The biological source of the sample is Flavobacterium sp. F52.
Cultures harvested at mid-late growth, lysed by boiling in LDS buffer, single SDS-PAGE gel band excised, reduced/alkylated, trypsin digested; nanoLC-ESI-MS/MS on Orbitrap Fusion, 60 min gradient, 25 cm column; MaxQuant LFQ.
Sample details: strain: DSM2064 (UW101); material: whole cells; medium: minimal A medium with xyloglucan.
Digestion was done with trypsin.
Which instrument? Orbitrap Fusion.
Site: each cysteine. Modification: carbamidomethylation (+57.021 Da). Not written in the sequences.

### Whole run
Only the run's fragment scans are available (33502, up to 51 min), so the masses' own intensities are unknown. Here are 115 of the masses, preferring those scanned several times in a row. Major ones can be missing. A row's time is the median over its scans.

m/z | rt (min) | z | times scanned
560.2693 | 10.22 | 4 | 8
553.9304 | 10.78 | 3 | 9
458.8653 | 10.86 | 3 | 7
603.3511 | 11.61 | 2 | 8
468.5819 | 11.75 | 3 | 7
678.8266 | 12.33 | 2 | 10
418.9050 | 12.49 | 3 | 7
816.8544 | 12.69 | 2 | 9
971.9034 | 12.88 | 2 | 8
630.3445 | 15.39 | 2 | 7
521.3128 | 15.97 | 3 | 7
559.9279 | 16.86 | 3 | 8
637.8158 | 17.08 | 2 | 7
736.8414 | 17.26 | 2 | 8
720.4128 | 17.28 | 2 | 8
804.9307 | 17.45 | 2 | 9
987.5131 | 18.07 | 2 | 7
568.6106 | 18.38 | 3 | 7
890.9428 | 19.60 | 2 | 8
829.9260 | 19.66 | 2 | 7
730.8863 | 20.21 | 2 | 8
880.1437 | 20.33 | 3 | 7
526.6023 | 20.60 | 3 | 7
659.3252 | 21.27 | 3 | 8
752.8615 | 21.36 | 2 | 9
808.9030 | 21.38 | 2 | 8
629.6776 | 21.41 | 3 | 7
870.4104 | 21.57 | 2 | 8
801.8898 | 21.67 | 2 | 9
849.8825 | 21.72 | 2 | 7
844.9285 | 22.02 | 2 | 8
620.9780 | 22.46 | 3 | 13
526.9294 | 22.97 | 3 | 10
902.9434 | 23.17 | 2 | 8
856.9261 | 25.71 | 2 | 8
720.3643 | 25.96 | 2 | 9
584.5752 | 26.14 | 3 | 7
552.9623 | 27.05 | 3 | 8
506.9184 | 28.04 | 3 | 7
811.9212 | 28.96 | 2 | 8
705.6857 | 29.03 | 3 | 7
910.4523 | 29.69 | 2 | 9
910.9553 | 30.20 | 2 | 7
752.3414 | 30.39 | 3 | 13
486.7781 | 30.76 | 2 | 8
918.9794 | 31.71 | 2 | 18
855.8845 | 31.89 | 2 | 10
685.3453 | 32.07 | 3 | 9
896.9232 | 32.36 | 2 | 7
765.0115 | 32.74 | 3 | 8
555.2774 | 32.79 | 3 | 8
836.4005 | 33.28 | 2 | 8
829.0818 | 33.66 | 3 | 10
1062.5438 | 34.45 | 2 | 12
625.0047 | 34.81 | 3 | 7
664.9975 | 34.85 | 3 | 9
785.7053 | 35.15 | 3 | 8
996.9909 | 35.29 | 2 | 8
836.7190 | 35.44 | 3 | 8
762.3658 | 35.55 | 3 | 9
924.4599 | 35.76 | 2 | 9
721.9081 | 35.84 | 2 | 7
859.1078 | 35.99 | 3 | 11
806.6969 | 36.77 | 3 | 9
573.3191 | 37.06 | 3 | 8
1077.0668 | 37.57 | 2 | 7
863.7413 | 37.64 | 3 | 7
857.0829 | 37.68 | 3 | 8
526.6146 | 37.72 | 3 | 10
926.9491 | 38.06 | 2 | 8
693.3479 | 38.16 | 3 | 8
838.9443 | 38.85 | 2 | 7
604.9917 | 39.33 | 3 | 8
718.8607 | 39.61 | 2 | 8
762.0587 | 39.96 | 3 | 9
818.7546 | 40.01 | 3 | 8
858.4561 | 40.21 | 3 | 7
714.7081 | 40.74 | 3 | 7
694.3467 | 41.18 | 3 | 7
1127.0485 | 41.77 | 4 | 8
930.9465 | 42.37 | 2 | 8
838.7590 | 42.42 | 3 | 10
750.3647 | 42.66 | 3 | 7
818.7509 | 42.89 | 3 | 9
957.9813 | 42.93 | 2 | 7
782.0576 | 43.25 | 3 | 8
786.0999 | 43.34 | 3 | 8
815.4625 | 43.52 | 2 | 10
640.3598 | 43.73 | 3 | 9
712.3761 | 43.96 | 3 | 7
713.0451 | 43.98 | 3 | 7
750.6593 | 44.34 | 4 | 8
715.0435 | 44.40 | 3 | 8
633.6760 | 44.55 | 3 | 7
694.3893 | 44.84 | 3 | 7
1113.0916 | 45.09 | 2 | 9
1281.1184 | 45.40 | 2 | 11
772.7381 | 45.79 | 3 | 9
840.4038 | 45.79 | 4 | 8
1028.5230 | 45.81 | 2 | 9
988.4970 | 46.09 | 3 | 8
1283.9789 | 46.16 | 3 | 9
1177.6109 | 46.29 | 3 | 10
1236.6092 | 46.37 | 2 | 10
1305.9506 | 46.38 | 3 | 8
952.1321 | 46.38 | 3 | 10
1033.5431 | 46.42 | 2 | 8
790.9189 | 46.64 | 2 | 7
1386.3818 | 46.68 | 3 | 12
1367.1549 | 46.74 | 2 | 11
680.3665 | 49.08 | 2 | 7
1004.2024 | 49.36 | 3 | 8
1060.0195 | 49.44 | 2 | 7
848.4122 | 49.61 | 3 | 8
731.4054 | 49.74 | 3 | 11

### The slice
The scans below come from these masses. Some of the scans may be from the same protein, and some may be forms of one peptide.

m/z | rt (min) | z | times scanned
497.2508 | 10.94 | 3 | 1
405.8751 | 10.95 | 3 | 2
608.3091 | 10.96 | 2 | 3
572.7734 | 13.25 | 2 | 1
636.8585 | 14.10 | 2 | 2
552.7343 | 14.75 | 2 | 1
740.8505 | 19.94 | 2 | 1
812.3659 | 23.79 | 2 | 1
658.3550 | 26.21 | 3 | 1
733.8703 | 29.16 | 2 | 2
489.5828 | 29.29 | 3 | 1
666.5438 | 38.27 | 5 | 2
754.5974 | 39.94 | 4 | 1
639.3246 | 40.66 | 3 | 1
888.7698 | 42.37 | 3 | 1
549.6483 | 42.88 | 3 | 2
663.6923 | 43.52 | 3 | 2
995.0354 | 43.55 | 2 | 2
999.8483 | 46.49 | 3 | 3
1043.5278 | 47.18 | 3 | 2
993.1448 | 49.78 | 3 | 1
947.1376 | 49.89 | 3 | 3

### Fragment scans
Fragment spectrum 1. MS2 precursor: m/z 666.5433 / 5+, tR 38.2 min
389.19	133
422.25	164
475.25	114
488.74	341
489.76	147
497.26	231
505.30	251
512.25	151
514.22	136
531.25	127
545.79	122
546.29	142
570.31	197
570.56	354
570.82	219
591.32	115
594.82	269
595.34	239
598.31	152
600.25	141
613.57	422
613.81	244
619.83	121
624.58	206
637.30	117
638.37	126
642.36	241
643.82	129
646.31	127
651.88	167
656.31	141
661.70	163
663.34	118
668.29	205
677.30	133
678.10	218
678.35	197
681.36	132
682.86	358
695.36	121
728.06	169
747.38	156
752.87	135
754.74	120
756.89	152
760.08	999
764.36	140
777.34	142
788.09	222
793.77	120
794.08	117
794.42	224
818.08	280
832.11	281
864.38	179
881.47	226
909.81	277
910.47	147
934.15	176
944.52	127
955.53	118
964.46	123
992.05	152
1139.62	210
Marked peaks: 505.30 y(5)+, 514.22 b(5)-NH3+, 531.25 b(5)+, 595.34 y(11)++, 642.36 y(6)+, 651.88 y(12)++, 760.08 y(21)+++, 793.77 y(22)+++, 909.81 y(25)+++, 955.53 y(17)++, 1139.62 y(21)++
Proposed peptide: SSIENASFNTPAEAKDNLHIVFTSLHGTSIK
Posterior probability: 90%
From: Phosphoglucomutase (pgcA, A0AAC9D0G6, Flavobacterium anhuiense)

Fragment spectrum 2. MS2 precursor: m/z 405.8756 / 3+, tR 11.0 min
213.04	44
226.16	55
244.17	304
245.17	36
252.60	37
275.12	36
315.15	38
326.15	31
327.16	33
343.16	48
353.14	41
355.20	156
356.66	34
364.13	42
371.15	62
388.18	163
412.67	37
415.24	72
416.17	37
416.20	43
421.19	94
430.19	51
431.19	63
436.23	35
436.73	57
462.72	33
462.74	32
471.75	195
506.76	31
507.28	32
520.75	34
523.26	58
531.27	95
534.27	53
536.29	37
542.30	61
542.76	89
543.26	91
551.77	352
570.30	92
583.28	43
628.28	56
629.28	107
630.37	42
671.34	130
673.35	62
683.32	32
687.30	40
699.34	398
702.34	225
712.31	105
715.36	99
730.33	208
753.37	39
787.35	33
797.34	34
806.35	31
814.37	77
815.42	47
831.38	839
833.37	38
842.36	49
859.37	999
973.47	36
Marked peaks: 226.16 y(2)-H2O+, 244.17 y(2)+, 343.16 internal PSGT, 355.20 y(3)-H2O+, 388.18 internal CAR, 436.23 y(8)++, 462.74 y(9)-H2O++, 471.75 y(9)++, 531.27 y(5)+, 542.76 y(10)-H2O++, 543.26 y(10)-NH3++, 551.77 y(10)++, 715.36 y(7)+
Proposed peptide: ICARPSGTEPK
Posterior probability: 99%
From: Phosphoglucomutase (pgcA, A0AAC9D0G6, Flavobacterium anhuiense)

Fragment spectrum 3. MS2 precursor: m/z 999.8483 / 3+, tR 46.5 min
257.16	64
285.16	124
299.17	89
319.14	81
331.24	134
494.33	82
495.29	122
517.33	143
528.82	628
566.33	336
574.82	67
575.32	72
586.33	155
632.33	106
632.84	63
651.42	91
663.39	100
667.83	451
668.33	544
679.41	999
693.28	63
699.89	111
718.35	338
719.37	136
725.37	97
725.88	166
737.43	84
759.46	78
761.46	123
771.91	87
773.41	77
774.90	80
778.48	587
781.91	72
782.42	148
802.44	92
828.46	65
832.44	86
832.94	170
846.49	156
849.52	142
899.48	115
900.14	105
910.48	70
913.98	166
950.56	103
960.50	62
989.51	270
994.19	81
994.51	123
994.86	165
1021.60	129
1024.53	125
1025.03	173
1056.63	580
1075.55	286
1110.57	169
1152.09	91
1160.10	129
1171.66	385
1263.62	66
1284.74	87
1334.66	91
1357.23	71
Marked peaks: 299.17 b(3)+, 667.83 y(12)++, 668.33 y(12)++ M+1, 718.35 y(13)++, 774.90 y(14)++, 994.19 p-NH3+++, 1334.66 y(12)+
Proposed peptide: NIAPNILNAVNEWLTPTFDQETQAAVK
Posterior probability: 60%
From: Phosphoglucomutase (pgcA, A0AAC9D0G6, Flavobacterium anhuiense), if the peptide is right
Looks chimeric with: GNIPIAIVATAGTTDFGNIDPLSEISVLAK [z=3] - 285.16 b(3)+, 331.24 y(3)+, 495.29 b(5)+, 517.33 y(5)+, 566.33 b(6)+, 679.41 b(7)+, 759.46 y(7)+, 778.48 b(8)+, 849.52 b(9)+, 950.56 b(10)+, 1021.60 b(11)+, 1056.63 y(10)+, 1171.66 y(11)+, 1284.74 y(12)+

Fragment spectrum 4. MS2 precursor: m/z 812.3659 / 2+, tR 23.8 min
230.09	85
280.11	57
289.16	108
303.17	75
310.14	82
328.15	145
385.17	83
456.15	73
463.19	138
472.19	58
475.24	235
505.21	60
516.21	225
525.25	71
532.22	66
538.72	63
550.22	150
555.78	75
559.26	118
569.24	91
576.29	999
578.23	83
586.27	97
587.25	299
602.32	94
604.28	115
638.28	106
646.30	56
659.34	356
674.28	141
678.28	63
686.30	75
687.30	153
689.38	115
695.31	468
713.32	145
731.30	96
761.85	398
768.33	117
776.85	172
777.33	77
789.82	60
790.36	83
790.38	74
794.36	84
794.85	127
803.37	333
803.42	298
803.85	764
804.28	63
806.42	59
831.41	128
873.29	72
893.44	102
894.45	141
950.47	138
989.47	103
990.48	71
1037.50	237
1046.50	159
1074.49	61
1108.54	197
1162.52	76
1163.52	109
Marked peaks: 303.17 y(3)+, 310.14 b(3)-H2O+, 328.15 b(3)+, 385.17 b(4)+, 516.21 b(5)+, 569.24 b(6)-H2O+, 587.25 b(6)+, 602.32 y(6)+, 659.34 y(7)+, 674.28 b(7)+, 713.32 y(15)++, 731.30 b(8)+, 761.85 y(16)++, 803.37 p-H2O++, 803.85 p-NH3++, 806.42 y(8)+, 893.44 y(9)+, 950.47 y(10)+, 1037.50 y(11)+, 1108.54 y(12)+
Proposed peptide: TPEGMASGSFGPTTAGR
Posterior probability: 90%
From: Fumarate hydratase class I (NU08_2947, A0A444VWW3, Flavobacterium anhuiense)

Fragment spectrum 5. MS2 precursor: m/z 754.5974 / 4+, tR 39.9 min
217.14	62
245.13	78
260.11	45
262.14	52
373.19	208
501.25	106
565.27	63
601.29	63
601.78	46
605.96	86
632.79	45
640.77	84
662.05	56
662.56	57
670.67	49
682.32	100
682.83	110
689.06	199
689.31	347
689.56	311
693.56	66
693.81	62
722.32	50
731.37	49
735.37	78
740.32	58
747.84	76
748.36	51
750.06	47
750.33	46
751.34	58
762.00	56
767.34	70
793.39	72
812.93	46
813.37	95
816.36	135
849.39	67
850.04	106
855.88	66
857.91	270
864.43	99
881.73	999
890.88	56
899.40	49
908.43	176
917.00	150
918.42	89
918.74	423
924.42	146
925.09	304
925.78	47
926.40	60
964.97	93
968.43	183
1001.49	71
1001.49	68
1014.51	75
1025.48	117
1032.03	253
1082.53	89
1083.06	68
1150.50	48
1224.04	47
Marked peaks: 217.14 a(2)+, 245.13 b(2)+, 260.11 internal MQ, 262.14 y(2)+, 373.19 b(3)+, 501.25 y(9)++, 565.27 y(10)++, 682.32 y(12)++, 682.83 y(12)++ M+1, 693.56 y(25)++++, 693.81 y(25)++++ M+1, 747.84 y(13)++, 767.34 y(21)+++, 793.39 y(7)+, 816.36 y(22)+++, 849.39 y(23)+++, 855.88 y(15)++, 864.43 y(8)+, 881.73 y(24)+++, 890.88 y(16)-NH3++, 899.40 y(16)++, 918.74 b(25)+++, 924.42 y(25)+++, 1001.49 y(9)+, 1150.50 y(21)++, 1224.04 y(22)++
Proposed peptide: LMQPVFGDKSDSSEMYAQHAVMGMLDK
Posterior probability: 99%

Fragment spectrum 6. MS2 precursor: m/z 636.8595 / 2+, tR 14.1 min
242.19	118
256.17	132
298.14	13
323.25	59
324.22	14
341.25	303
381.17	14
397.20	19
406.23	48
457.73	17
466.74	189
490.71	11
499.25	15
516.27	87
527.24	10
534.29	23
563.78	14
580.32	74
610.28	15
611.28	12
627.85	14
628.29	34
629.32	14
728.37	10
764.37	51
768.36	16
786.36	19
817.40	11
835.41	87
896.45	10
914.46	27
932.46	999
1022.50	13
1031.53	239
Marked peaks: 242.19 b(2)+, 323.25 b(3)-H2O+, 324.22 b(3)-NH3+, 341.25 b(3)+, 397.20 internal VPAE, 406.23 y(4)+, 457.73 y(9)-H2O++, 466.74 y(9)++, 516.27 y(10)++, 527.24 internal PAETQ, 534.29 y(5)+, 580.32 y(11)++, 627.85 p-H2O++, 628.29 internal PAETQT, 764.37 y(7)+, 817.40 y(8)-H2O+, 835.41 y(8)+, 914.46 y(9)-H2O+, 932.46 y(9)+, 1031.53 y(10)+
Proposed peptide: IKVPAETQTGTK
Posterior probability: 99%

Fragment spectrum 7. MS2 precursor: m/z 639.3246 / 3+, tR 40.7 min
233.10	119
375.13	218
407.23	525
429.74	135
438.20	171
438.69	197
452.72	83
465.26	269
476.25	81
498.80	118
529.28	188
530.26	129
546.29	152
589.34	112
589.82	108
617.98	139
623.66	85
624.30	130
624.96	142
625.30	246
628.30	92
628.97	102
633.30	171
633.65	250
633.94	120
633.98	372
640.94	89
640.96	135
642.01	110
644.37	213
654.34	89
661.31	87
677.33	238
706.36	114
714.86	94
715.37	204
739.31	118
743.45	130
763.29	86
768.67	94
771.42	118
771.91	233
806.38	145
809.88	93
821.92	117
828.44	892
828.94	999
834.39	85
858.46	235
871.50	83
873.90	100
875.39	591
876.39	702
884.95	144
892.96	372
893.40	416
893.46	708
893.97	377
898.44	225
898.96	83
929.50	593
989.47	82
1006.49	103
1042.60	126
Marked peaks: 233.10 a(2)+, 375.13 b(3)+, 407.23 y(3)+, 633.65 p-NH3+++, 633.98 p-NH3+++ M+1, 706.36 y(11)-NH3++, 771.42 y(12)++, 828.44 y(13)++, 828.94 y(13)++ M+1, 892.96 y(14)++, 893.46 y(14)++ M+1
Proposed peptide: MENINHPLFNWIPYK
Posterior probability: 90%

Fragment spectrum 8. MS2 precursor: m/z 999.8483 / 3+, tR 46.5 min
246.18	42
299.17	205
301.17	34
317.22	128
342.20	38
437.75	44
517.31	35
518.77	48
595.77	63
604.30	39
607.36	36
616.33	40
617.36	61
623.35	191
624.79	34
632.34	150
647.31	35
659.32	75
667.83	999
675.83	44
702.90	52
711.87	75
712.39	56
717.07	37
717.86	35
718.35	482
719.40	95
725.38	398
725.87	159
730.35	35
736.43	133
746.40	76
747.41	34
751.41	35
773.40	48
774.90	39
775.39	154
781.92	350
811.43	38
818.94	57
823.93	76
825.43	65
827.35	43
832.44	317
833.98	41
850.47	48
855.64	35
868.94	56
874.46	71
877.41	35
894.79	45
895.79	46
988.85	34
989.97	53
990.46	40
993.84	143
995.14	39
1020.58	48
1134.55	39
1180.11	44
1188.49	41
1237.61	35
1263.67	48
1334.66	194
Marked peaks: 246.18 y(2)+, 299.17 b(3)+, 317.22 y(3)+, 617.36 y(6)+, 623.35 b(6)+, 659.32 y(12)-NH3++, 667.83 y(12)++, 718.35 y(13)++, 719.40 b(7)-NH3+, 736.43 b(7)+, 746.40 y(7)+, 774.90 y(14)++, 850.47 b(8)+, 874.46 y(8)+, 993.84 p-H2O+++, 1020.58 b(10)+, 1237.61 y(11)+, 1263.67 b(12)+, 1334.66 y(12)+
Proposed peptide: NIAPNILNAVNEWLTPTFDQETQAAVK
Posterior probability: 99%
From: Phosphoglucomutase (pgcA, A0AAC9D0G6, Flavobacterium anhuiense)

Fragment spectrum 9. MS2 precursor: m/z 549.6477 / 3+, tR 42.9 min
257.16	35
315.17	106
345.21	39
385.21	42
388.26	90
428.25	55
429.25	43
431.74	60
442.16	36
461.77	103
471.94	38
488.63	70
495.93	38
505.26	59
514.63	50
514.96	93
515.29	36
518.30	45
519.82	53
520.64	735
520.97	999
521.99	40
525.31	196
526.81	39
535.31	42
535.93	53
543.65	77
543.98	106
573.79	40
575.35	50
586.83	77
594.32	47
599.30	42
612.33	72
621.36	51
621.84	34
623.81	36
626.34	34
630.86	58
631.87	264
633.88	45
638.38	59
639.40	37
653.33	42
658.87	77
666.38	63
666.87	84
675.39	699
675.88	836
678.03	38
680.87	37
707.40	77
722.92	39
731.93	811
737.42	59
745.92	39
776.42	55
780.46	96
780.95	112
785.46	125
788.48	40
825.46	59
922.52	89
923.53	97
Marked peaks: 257.16 y(2)-H2O+, 315.17 internal ISN, 385.21 b(4)+, 388.26 y(3)+, 428.25 internal ISNL, 431.74 b(8)++, 461.77 y(7)++, 518.30 y(8)++, 520.64 y(13)+++, 520.97 y(13)+++ M+1, 525.31 y(4)+, 543.65 p-H2O+++, 543.98 p-NH3+++, 594.32 b(6)-H2O+, 612.33 b(6)+, 621.36 y(5)-NH3+, 621.84 b(11)-NH3++, 631.87 y(10)++, 638.38 internal PISNLI, 666.38 y(11)-H2O++, 666.87 y(11)-NH3++, 675.39 y(11)++, 675.88 y(11)++ M+1, 707.40 b(7)-H2O+, 722.92 y(12)-H2O++, 731.93 y(12)++, 780.46 y(13)++, 780.95 y(13)++ M+1, 785.46 y(6)+, 922.52 y(7)+, 923.53 y(7)+ M+1
Proposed peptide: SPISNLIHFLHLQK
Posterior probability: 99%

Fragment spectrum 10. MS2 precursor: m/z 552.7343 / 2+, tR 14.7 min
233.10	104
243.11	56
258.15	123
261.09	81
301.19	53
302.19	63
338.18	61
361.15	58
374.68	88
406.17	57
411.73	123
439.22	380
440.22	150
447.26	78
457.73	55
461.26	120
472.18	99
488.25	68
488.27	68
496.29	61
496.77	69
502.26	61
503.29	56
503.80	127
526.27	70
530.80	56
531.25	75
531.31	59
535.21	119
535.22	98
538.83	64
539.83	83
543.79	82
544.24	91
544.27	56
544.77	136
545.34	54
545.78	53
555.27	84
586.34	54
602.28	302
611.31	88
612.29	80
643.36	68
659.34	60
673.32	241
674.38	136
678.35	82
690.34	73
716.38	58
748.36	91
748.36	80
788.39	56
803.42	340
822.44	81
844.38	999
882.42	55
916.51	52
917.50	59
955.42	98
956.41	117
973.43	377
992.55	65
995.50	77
Marked peaks: 233.10 a(2)+, 243.11 internal GNA, 258.15 y(2)-H2O+, 261.09 b(2)+, 406.17 internal GNAY, 439.22 y(3)+, 602.28 y(4)+, 673.32 y(5)+, 844.38 y(7)+, 955.42 y(8)-H2O+, 956.41 y(8)-NH3+, 973.43 y(8)+
Proposed peptide: MEGNAYYEK
Posterior probability: 99%
Looks chimeric with: STIEEIKER [z=2] - 545.34 y(4)+, 674.38 y(5)+, 803.42 y(6)+, 916.51 y(7)+

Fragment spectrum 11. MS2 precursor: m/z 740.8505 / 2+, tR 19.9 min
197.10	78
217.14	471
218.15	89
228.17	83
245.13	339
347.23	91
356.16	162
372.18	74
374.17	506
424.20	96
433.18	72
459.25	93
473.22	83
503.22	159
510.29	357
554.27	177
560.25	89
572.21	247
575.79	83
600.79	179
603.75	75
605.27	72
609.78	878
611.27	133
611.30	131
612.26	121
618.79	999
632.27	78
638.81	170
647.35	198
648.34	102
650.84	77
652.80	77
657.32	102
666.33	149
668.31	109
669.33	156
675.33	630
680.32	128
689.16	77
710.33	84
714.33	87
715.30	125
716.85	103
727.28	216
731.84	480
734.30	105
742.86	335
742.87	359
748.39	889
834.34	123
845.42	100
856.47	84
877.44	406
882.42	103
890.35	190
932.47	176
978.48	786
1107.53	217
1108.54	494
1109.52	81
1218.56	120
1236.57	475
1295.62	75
Marked peaks: 217.14 a(2)+, 245.13 b(2)+, 347.23 y(3)+, 356.16 b(3)-H2O+, 374.17 b(3)+, 503.22 b(4)+, 510.29 y(4)+, 554.27 y(9)++, 609.78 y(10)-H2O++, 611.27 b(10)++, 618.79 y(10)++, 647.35 y(5)+, 666.33 y(11)-H2O++, 675.33 y(11)++, 715.30 b(6)-H2O+, 731.84 p-H2O++, 748.39 y(6)+, 834.34 b(7)+, 877.44 y(7)+, 978.48 y(8)+, 1107.53 y(9)+, 1218.56 y(10)-H2O+, 1236.57 y(10)+
Proposed peptide: MIEETETHYSLK
Posterior probability: 99%

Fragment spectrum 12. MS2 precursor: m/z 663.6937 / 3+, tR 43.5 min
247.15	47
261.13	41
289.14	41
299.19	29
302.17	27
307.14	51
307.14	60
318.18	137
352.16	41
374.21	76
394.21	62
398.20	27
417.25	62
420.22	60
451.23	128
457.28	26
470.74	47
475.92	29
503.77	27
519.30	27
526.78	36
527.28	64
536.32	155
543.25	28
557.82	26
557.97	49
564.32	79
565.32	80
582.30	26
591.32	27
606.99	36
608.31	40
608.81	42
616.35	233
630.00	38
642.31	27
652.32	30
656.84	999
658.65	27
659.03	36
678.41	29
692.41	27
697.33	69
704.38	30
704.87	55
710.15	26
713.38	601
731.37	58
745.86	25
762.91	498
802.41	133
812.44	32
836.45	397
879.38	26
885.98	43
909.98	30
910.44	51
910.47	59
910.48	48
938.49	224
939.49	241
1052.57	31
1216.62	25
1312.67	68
Marked peaks: 307.14 y(2)+, 318.18 b(3)+, 352.16 internal GFF, 374.21 internal LPY, 394.21 internal FFV, 420.22 y(3)+, 451.23 internal GFFV, 457.28 internal FVLP, 526.78 y(9)++, 536.32 a(5)+, 557.97 y(14)+++, 564.32 b(5)+, 582.30 internal PYIHA, 606.99 y(15)+++, 608.31 y(10)++, 608.81 y(10)++ M+1, 616.35 y(5)+, 656.84 y(11)++, 697.33 internal PYIHAD, 704.38 y(12)-H2O++, 704.87 y(12)-NH3++, 713.38 y(12)++, 731.37 y(6)+, 762.91 y(13)++, 802.41 y(7)+, 836.45 y(14)++, 909.98 y(15)++, 910.48 y(15)++ M+1, 938.49 y(16)++, 1052.57 y(9)+, 1312.67 y(11)+
Proposed peptide: LGFFVLPYIHADPVLCK
Posterior probability: 99%

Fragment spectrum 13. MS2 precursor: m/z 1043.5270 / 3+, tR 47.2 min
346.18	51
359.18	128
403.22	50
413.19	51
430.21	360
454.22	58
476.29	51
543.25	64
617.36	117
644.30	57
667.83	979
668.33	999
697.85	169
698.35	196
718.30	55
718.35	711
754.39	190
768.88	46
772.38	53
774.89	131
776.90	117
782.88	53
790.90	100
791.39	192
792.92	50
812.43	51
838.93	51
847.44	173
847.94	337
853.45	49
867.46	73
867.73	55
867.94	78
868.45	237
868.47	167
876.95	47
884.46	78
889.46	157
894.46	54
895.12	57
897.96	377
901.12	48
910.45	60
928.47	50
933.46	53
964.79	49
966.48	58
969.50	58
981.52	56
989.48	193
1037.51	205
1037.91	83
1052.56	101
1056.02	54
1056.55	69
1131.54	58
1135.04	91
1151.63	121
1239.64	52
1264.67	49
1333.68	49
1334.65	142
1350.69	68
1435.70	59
Relative to scan 8, the neutral mass is about 131.04 Da heavier. The peaks in common include that scan's y(6)+, y(12)+, y(12)++, y(13)++ and y(14)++. Shifted by that mass: that scan's b(3)+ to 430.21 (b(4)+ here), b(6)+ to 754.39 (b(7)+ here), b(7)+ to 867.46 (b(8)+ here), b(8)+ to 981.52 (b(9)+ here), b(10)+ to 1151.63 (b(11)+ here).
Marked peaks: 346.18 internal PTF, 359.18 b(3)+, 413.19 b(4)-NH3+, 430.21 b(4)+, 617.36 y(6)+, 667.83 y(12)++, 668.33 y(12)++ M+1, 718.30 internal PTFDQE, 718.35 y(13)++, 754.39 b(7)+, 774.89 y(14)++, 867.46 b(8)+, 867.94 y(15)++, 981.52 b(9)+, 989.48 y(9)+, 1037.51 p-H2O+++, 1052.56 b(10)+, 1131.54 y(20)++, 1151.63 b(11)+, 1334.65 y(12)+, 1435.70 y(13)+
Proposed peptide: MNIAPNILNAVNEWLTPTFDQETQAAVK
Posterior probability: 90%
From: Phosphoglucomutase (pgcA, A0AAC9D0G6, Flavobacterium anhuiense)

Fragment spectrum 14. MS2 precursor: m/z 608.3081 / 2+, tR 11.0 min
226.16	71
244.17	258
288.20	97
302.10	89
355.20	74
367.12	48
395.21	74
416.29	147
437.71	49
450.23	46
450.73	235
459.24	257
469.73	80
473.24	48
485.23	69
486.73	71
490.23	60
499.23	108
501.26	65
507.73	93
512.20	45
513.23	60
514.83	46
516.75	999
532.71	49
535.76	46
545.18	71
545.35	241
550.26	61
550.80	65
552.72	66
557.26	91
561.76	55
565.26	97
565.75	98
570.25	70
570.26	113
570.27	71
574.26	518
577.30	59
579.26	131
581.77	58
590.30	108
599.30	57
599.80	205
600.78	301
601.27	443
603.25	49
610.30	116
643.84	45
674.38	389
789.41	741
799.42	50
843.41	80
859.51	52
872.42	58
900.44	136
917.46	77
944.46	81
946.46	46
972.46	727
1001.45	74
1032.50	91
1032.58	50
Marked peaks: 355.20 y(3)-H2O+, 486.73 b(9)++, 501.26 b(4)+, 599.30 p-H2O++, 599.80 p-NH3++, 843.41 b(8)+, 944.46 a(9)+, 972.46 b(9)+
Proposed peptide: ICARPSGTEPK
Posterior probability: 90%
From: Phosphoglucomutase (pgcA, A0AAC9D0G6, Flavobacterium anhuiense)

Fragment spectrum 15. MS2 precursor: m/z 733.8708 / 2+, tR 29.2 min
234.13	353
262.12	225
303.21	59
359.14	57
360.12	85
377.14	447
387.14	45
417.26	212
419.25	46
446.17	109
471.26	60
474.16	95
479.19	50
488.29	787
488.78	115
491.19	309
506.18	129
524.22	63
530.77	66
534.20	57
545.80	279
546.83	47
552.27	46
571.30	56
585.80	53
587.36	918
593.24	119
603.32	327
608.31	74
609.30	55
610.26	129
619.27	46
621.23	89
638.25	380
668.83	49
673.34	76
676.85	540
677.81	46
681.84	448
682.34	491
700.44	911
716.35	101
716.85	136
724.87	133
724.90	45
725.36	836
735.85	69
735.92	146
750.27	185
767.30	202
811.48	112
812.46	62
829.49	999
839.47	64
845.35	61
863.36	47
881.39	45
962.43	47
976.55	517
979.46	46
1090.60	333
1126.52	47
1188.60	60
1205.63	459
Marked peaks: 262.12 b(2)+, 303.21 y(2)+, 359.14 b(3)-H2O+, 360.12 b(3)-NH3+, 377.14 b(3)+, 417.26 y(3)+, 471.26 y(4)-NH3+, 474.16 b(4)-NH3+, 488.29 y(4)+, 488.78 y(8)++, 491.19 b(4)+, 506.18 internal DNFE, 524.22 internal FDNF, 545.80 y(9)++, 587.36 y(5)+, 603.32 y(10)++, 610.26 a(5)+, 621.23 b(5)-NH3+, 638.25 b(5)+, 676.85 y(11)++, 700.44 y(6)+, 724.87 p-H2O++, 725.36 p-NH3++, 750.27 b(6)-NH3+, 767.30 b(6)+, 811.48 y(7)-H2O+, 812.46 y(7)-NH3+, 829.49 y(7)+, 863.36 b(7)-NH3+, 962.43 b(8)-NH3+, 976.55 y(8)+, 979.46 b(8)+, 1090.60 y(9)+, 1188.60 y(10)-NH3+, 1205.63 y(10)+
Proposed peptide: NFDNFELVANKR
Posterior probability: 99%

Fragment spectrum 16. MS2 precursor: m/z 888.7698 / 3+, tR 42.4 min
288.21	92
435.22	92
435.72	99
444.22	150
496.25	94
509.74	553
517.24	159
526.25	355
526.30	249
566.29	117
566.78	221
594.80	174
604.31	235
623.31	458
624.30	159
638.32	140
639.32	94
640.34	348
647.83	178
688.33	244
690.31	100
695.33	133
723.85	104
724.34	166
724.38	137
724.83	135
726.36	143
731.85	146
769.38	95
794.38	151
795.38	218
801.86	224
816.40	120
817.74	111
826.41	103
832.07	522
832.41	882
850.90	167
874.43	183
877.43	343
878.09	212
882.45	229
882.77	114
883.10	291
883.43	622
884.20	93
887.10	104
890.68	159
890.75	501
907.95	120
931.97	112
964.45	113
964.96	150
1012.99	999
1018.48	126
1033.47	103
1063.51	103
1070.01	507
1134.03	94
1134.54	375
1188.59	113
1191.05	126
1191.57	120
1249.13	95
Marked peaks: 526.30 b(5)+, 623.31 b(6)-NH3+, 640.34 b(6)+, 832.07 y(22)+++, 832.41 y(22)+++ M+1, 850.90 y(15)++, 882.77 p-H2O+++, 883.10 p-NH3+++, 883.43 p-NH3+++ M+1, 964.45 y(17)++, 1012.99 y(18)++, 1070.01 y(19)++, 1134.03 y(20)++, 1191.05 y(21)++
Proposed peptide: AVLNQNPNLVFNFVSGFHTDSSEK
Posterior probability: 90%

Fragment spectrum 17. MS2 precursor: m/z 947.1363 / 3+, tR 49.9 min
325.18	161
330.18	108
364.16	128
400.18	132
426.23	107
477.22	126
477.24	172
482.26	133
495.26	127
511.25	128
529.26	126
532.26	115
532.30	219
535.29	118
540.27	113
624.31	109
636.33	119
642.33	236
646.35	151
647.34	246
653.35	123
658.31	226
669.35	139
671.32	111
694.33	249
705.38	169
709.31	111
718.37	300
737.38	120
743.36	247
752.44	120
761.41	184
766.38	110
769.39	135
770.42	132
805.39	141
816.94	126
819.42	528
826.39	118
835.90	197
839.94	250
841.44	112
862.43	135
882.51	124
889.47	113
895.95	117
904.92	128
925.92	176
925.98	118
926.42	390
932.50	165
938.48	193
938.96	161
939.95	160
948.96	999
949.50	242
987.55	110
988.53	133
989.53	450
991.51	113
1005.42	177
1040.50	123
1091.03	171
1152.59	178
Marked peaks: none made
Proposed peptide: unassigned

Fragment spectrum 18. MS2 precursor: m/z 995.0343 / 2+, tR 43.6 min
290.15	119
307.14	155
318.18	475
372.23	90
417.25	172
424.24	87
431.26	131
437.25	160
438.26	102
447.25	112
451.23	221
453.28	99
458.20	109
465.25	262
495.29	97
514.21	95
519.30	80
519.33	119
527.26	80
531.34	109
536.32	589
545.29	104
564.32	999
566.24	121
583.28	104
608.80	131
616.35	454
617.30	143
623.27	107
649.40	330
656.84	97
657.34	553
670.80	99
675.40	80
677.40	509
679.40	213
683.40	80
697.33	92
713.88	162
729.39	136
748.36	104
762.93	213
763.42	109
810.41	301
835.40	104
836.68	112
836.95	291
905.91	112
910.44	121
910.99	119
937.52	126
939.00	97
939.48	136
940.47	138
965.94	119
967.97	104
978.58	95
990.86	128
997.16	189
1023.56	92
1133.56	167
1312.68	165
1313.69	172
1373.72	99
The same neutral mass as scan 12, in a different charge state and at about the same time. Recurring here: scan 12's b(3)+, b(5)+, y(2)+, y(5)+, y(11)+, y(11)++ and y(13)++.
Marked peaks: 307.14 y(2)+, 318.18 b(3)+, 437.25 a(4)+, 447.25 b(4)-H2O+, 465.25 b(4)+, 519.30 y(4)+, 564.32 b(5)+, 616.35 y(5)+, 649.40 a(6)+, 656.84 y(11)++, 677.40 b(6)+, 697.33 internal PYIHAD, 762.93 y(13)++, 937.52 b(8)+, 939.48 y(8)+, 1312.68 y(11)+, 1313.69 y(11)+ M+1, 1373.72 b(12)+
Proposed peptide: LGFFVLPYIHADPVLCK
Posterior probability: 99%

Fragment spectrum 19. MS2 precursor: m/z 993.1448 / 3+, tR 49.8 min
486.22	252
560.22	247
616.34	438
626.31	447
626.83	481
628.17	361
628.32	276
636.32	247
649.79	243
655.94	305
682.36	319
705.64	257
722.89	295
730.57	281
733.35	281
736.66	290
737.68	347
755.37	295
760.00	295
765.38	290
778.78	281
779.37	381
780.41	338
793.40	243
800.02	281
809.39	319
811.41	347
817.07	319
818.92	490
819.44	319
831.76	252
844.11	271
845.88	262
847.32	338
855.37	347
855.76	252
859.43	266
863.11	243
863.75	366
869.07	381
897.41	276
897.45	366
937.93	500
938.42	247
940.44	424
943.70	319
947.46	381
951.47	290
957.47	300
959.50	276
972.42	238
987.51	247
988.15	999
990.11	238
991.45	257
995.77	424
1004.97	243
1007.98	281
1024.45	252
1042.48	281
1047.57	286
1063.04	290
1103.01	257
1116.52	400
Marked peaks: 616.34 y(6)+, 682.36 b(11)++, 779.37 y(15)++, 869.07 y(24)+++, 937.93 y(18)++, 940.44 b(17)++, 951.47 y(9)+, 957.47 b(8)-NH3+, 1004.97 b(18)-H2O++, 1042.48 b(19)++
Proposed peptide: MIKDFPELEFIGGGEESFGFMVGDAVR
Posterior probability: 90%
From: Phosphoglucomutase (pgcA, A0AAC9D0G6, Flavobacterium anhuiense)

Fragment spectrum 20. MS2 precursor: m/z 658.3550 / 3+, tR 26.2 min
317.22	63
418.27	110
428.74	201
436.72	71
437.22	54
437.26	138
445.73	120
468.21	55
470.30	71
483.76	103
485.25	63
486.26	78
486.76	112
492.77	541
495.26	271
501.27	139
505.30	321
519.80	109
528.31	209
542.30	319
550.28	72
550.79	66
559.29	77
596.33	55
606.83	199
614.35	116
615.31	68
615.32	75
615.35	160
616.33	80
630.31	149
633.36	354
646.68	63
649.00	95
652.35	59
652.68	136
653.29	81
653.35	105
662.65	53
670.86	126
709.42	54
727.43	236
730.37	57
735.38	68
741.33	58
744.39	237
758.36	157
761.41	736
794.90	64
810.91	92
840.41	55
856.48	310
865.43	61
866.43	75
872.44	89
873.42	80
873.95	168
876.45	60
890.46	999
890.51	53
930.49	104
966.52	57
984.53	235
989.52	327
Marked peaks: 317.22 y(3)+, 418.27 y(4)+, 428.74 b(8)++, 436.72 y(8)-H2O++, 437.22 y(8)-NH3++, 445.73 y(8)++, 470.30 b(4)+, 483.76 b(9)-H2O++, 486.26 y(9)-H2O++, 492.77 b(9)++, 495.26 y(9)++, 505.30 y(5)+, 542.30 b(10)++, 550.28 y(10)-H2O++, 559.29 y(10)++, 596.33 b(6)-H2O+, 606.83 b(11)++, 614.35 b(6)+, 615.31 y(11)-NH3++, 615.35 y(6)-H2O+, 616.33 y(6)-NH3+, 633.36 y(6)+, 652.35 p-H2O+++, 652.68 p-NH3+++, 670.86 b(12)++, 709.42 b(7)-H2O+, 727.43 b(7)+, 744.39 y(7)-NH3+, 761.41 y(7)+, 856.48 b(8)+, 865.43 y(16)-NH3++, 872.44 y(8)-H2O+, 873.42 y(8)-NH3+, 873.95 y(16)++, 876.45 b(16)-H2O++, 890.46 y(8)+, 930.49 y(17)++, 966.52 b(9)-H2O+, 984.53 b(9)+, 989.52 y(9)+
Proposed peptide: ILKN(deam)GSIEQVEQQSTLGK
Posterior probability: 98%

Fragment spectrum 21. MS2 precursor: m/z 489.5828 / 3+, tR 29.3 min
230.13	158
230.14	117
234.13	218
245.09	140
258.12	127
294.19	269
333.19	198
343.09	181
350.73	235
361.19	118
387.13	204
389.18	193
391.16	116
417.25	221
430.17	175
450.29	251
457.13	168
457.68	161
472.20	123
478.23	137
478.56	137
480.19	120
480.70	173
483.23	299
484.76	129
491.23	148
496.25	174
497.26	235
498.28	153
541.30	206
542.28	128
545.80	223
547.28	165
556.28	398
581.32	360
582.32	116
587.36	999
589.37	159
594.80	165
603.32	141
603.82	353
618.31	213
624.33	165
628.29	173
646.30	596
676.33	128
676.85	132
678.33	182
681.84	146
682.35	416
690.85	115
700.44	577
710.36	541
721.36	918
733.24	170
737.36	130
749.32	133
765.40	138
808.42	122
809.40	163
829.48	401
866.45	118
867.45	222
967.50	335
The same neutral mass as scan 15, at another charge and at about the same time. Shared peaks include scan 15's y(3)+, y(5)+, y(6)+, y(7)+, y(9)++, y(10)++ and y(11)++.
Marked peaks: 245.09 b(2)-NH3+, 294.19 y(5)++, 350.73 y(6)++, 391.16 internal NFE, 417.25 y(3)+, 545.80 y(9)++, 587.36 y(5)+, 594.80 y(10)-NH3++, 603.32 y(10)++, 676.85 y(11)++, 700.44 y(6)+, 829.48 y(7)+
Proposed peptide: NFDNFELVANKR
Posterior probability: 99%

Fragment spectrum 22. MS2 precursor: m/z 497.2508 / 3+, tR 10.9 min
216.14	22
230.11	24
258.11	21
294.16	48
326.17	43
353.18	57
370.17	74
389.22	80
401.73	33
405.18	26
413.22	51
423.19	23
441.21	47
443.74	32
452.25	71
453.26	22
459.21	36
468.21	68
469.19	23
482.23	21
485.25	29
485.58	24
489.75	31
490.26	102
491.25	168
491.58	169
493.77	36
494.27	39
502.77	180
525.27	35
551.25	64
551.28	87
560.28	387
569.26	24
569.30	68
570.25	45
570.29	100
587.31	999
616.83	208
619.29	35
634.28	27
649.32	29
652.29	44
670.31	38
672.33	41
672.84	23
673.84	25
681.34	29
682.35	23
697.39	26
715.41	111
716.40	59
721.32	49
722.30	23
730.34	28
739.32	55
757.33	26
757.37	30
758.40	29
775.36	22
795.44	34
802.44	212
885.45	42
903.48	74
Marked peaks: 230.11 a(2)+, 258.11 b(2)+, 294.16 y(6)++, 353.18 b(3)-H2O+, 370.17 internal PTGN, 389.22 y(4)+, 401.73 y(8)++, 441.21 internal PTGNA, 443.74 y(9)-NH3++, 452.25 y(9)++, 468.21 b(4)-H2O+, 469.19 b(4)-NH3+, 490.26 y(5)+, 491.25 p-H2O+++, 491.58 p-NH3+++, 493.77 y(10)-H2O++, 494.27 y(10)-NH3++, 502.77 y(10)++, 551.28 b(10)++, 560.28 y(11)++, 569.26 b(5)-H2O+, 569.30 y(6)-H2O+, 570.25 b(5)-NH3+, 570.29 y(6)-NH3+, 587.31 y(6)+, 616.83 y(12)++, 670.31 b(6)-H2O+, 672.33 b(13)++, 672.84 y(13)-NH3++, 681.34 y(13)++, 697.39 y(7)-H2O+, 715.41 y(7)+, 757.33 b(7)-H2O+, 802.44 y(8)+, 885.45 b(8)-H2O+, 903.48 y(9)+
Proposed peptide: QEIDTTSKPTGNAK
Posterior probability: 99%

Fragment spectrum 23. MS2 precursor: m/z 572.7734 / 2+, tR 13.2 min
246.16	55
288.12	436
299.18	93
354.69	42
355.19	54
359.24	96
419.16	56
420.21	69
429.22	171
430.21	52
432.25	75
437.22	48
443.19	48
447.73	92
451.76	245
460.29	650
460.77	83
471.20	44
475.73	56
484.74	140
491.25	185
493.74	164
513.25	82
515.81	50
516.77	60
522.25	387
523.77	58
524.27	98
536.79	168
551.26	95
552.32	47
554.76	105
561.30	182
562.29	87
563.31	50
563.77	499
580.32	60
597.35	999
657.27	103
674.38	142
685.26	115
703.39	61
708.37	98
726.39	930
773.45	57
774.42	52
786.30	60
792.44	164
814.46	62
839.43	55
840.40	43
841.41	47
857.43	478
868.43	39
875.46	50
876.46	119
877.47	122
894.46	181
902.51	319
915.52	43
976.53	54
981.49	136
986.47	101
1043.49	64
Marked peaks: 288.12 b(3)+, 299.18 y(5)++, 354.69 y(6)-H2O++, 359.24 y(3)+, 419.16 b(4)+, 420.21 y(7)-H2O++, 429.22 y(7)++, 460.29 y(4)+, 484.74 y(8)-H2O++, 493.74 y(8)++, 513.25 y(9)-H2O++, 522.25 y(9)++, 563.77 p-H2O++, 580.32 y(5)-NH3+, 597.35 y(5)+, 657.27 a(6)+, 685.26 b(6)+, 708.37 y(6)-H2O+, 726.39 y(6)+, 786.30 b(7)+, 840.40 y(7)-NH3+, 841.41 y(7)-NH3+ M+1, 857.43 y(7)+, 986.47 y(8)+, 1043.49 y(9)+
Proposed peptide: TGEMEHTLAR
Posterior probability: 99%

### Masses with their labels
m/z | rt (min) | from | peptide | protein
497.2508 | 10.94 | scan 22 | QEIDTTSKPTGNAK | -
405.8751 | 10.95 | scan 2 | ICARPSGTEPK | pgcA
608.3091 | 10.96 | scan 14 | ICARPSGTEPK | pgcA
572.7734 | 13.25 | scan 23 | TGEMEHTLAR | -
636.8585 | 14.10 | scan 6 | IKVPAETQTGTK | -
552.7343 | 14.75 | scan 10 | MEGNAYYEK | -
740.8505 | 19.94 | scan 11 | MIEETETHYSLK | -
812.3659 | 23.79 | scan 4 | TPEGMASGSFGPTTAGR | Fumarate hydratase class I (A0A444VWW3)
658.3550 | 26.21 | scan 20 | ILKN(deam)GSIEQVEQQSTLGK | -
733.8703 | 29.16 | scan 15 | NFDNFELVANKR | -
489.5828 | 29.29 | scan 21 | NFDNFELVANKR | -
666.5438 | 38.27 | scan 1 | SSIENASFNTPAEAKDNLHIVFTSLHGTSIK | pgcA
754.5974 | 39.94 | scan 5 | LMQPVFGDKSDSSEMYAQHAVMGMLDK | -
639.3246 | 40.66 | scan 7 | MENINHPLFNWIPYK | -
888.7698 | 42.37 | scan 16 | AVLNQNPNLVFNFVSGFHTDSSEK | -
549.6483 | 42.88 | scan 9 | SPISNLIHFLHLQK | -
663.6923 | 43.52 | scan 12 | LGFFVLPYIHADPVLCK | -
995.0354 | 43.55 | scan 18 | LGFFVLPYIHADPVLCK | -
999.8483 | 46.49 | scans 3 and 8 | NIAPNILNAVNEWLTPTFDQETQAAVK | pgcA
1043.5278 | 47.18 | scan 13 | MNIAPNILNAVNEWLTPTFDQETQAAVK | pgcA
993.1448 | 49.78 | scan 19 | MIKDFPELEFIGGGEESFGFMVGDAVR | pgcA
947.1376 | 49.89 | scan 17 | unknown | -

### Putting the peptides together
- Scans 1, 2, 8, 13, 14 and 19: 5 peptides of Phosphoglucomutase (pgcA, A0AAC9D0G6, Flavobacterium anhuiense). These scans cover residues 1-28, 211-241, 384-410 and 527-537 of its 575 residues. Scan 3 may belong here too.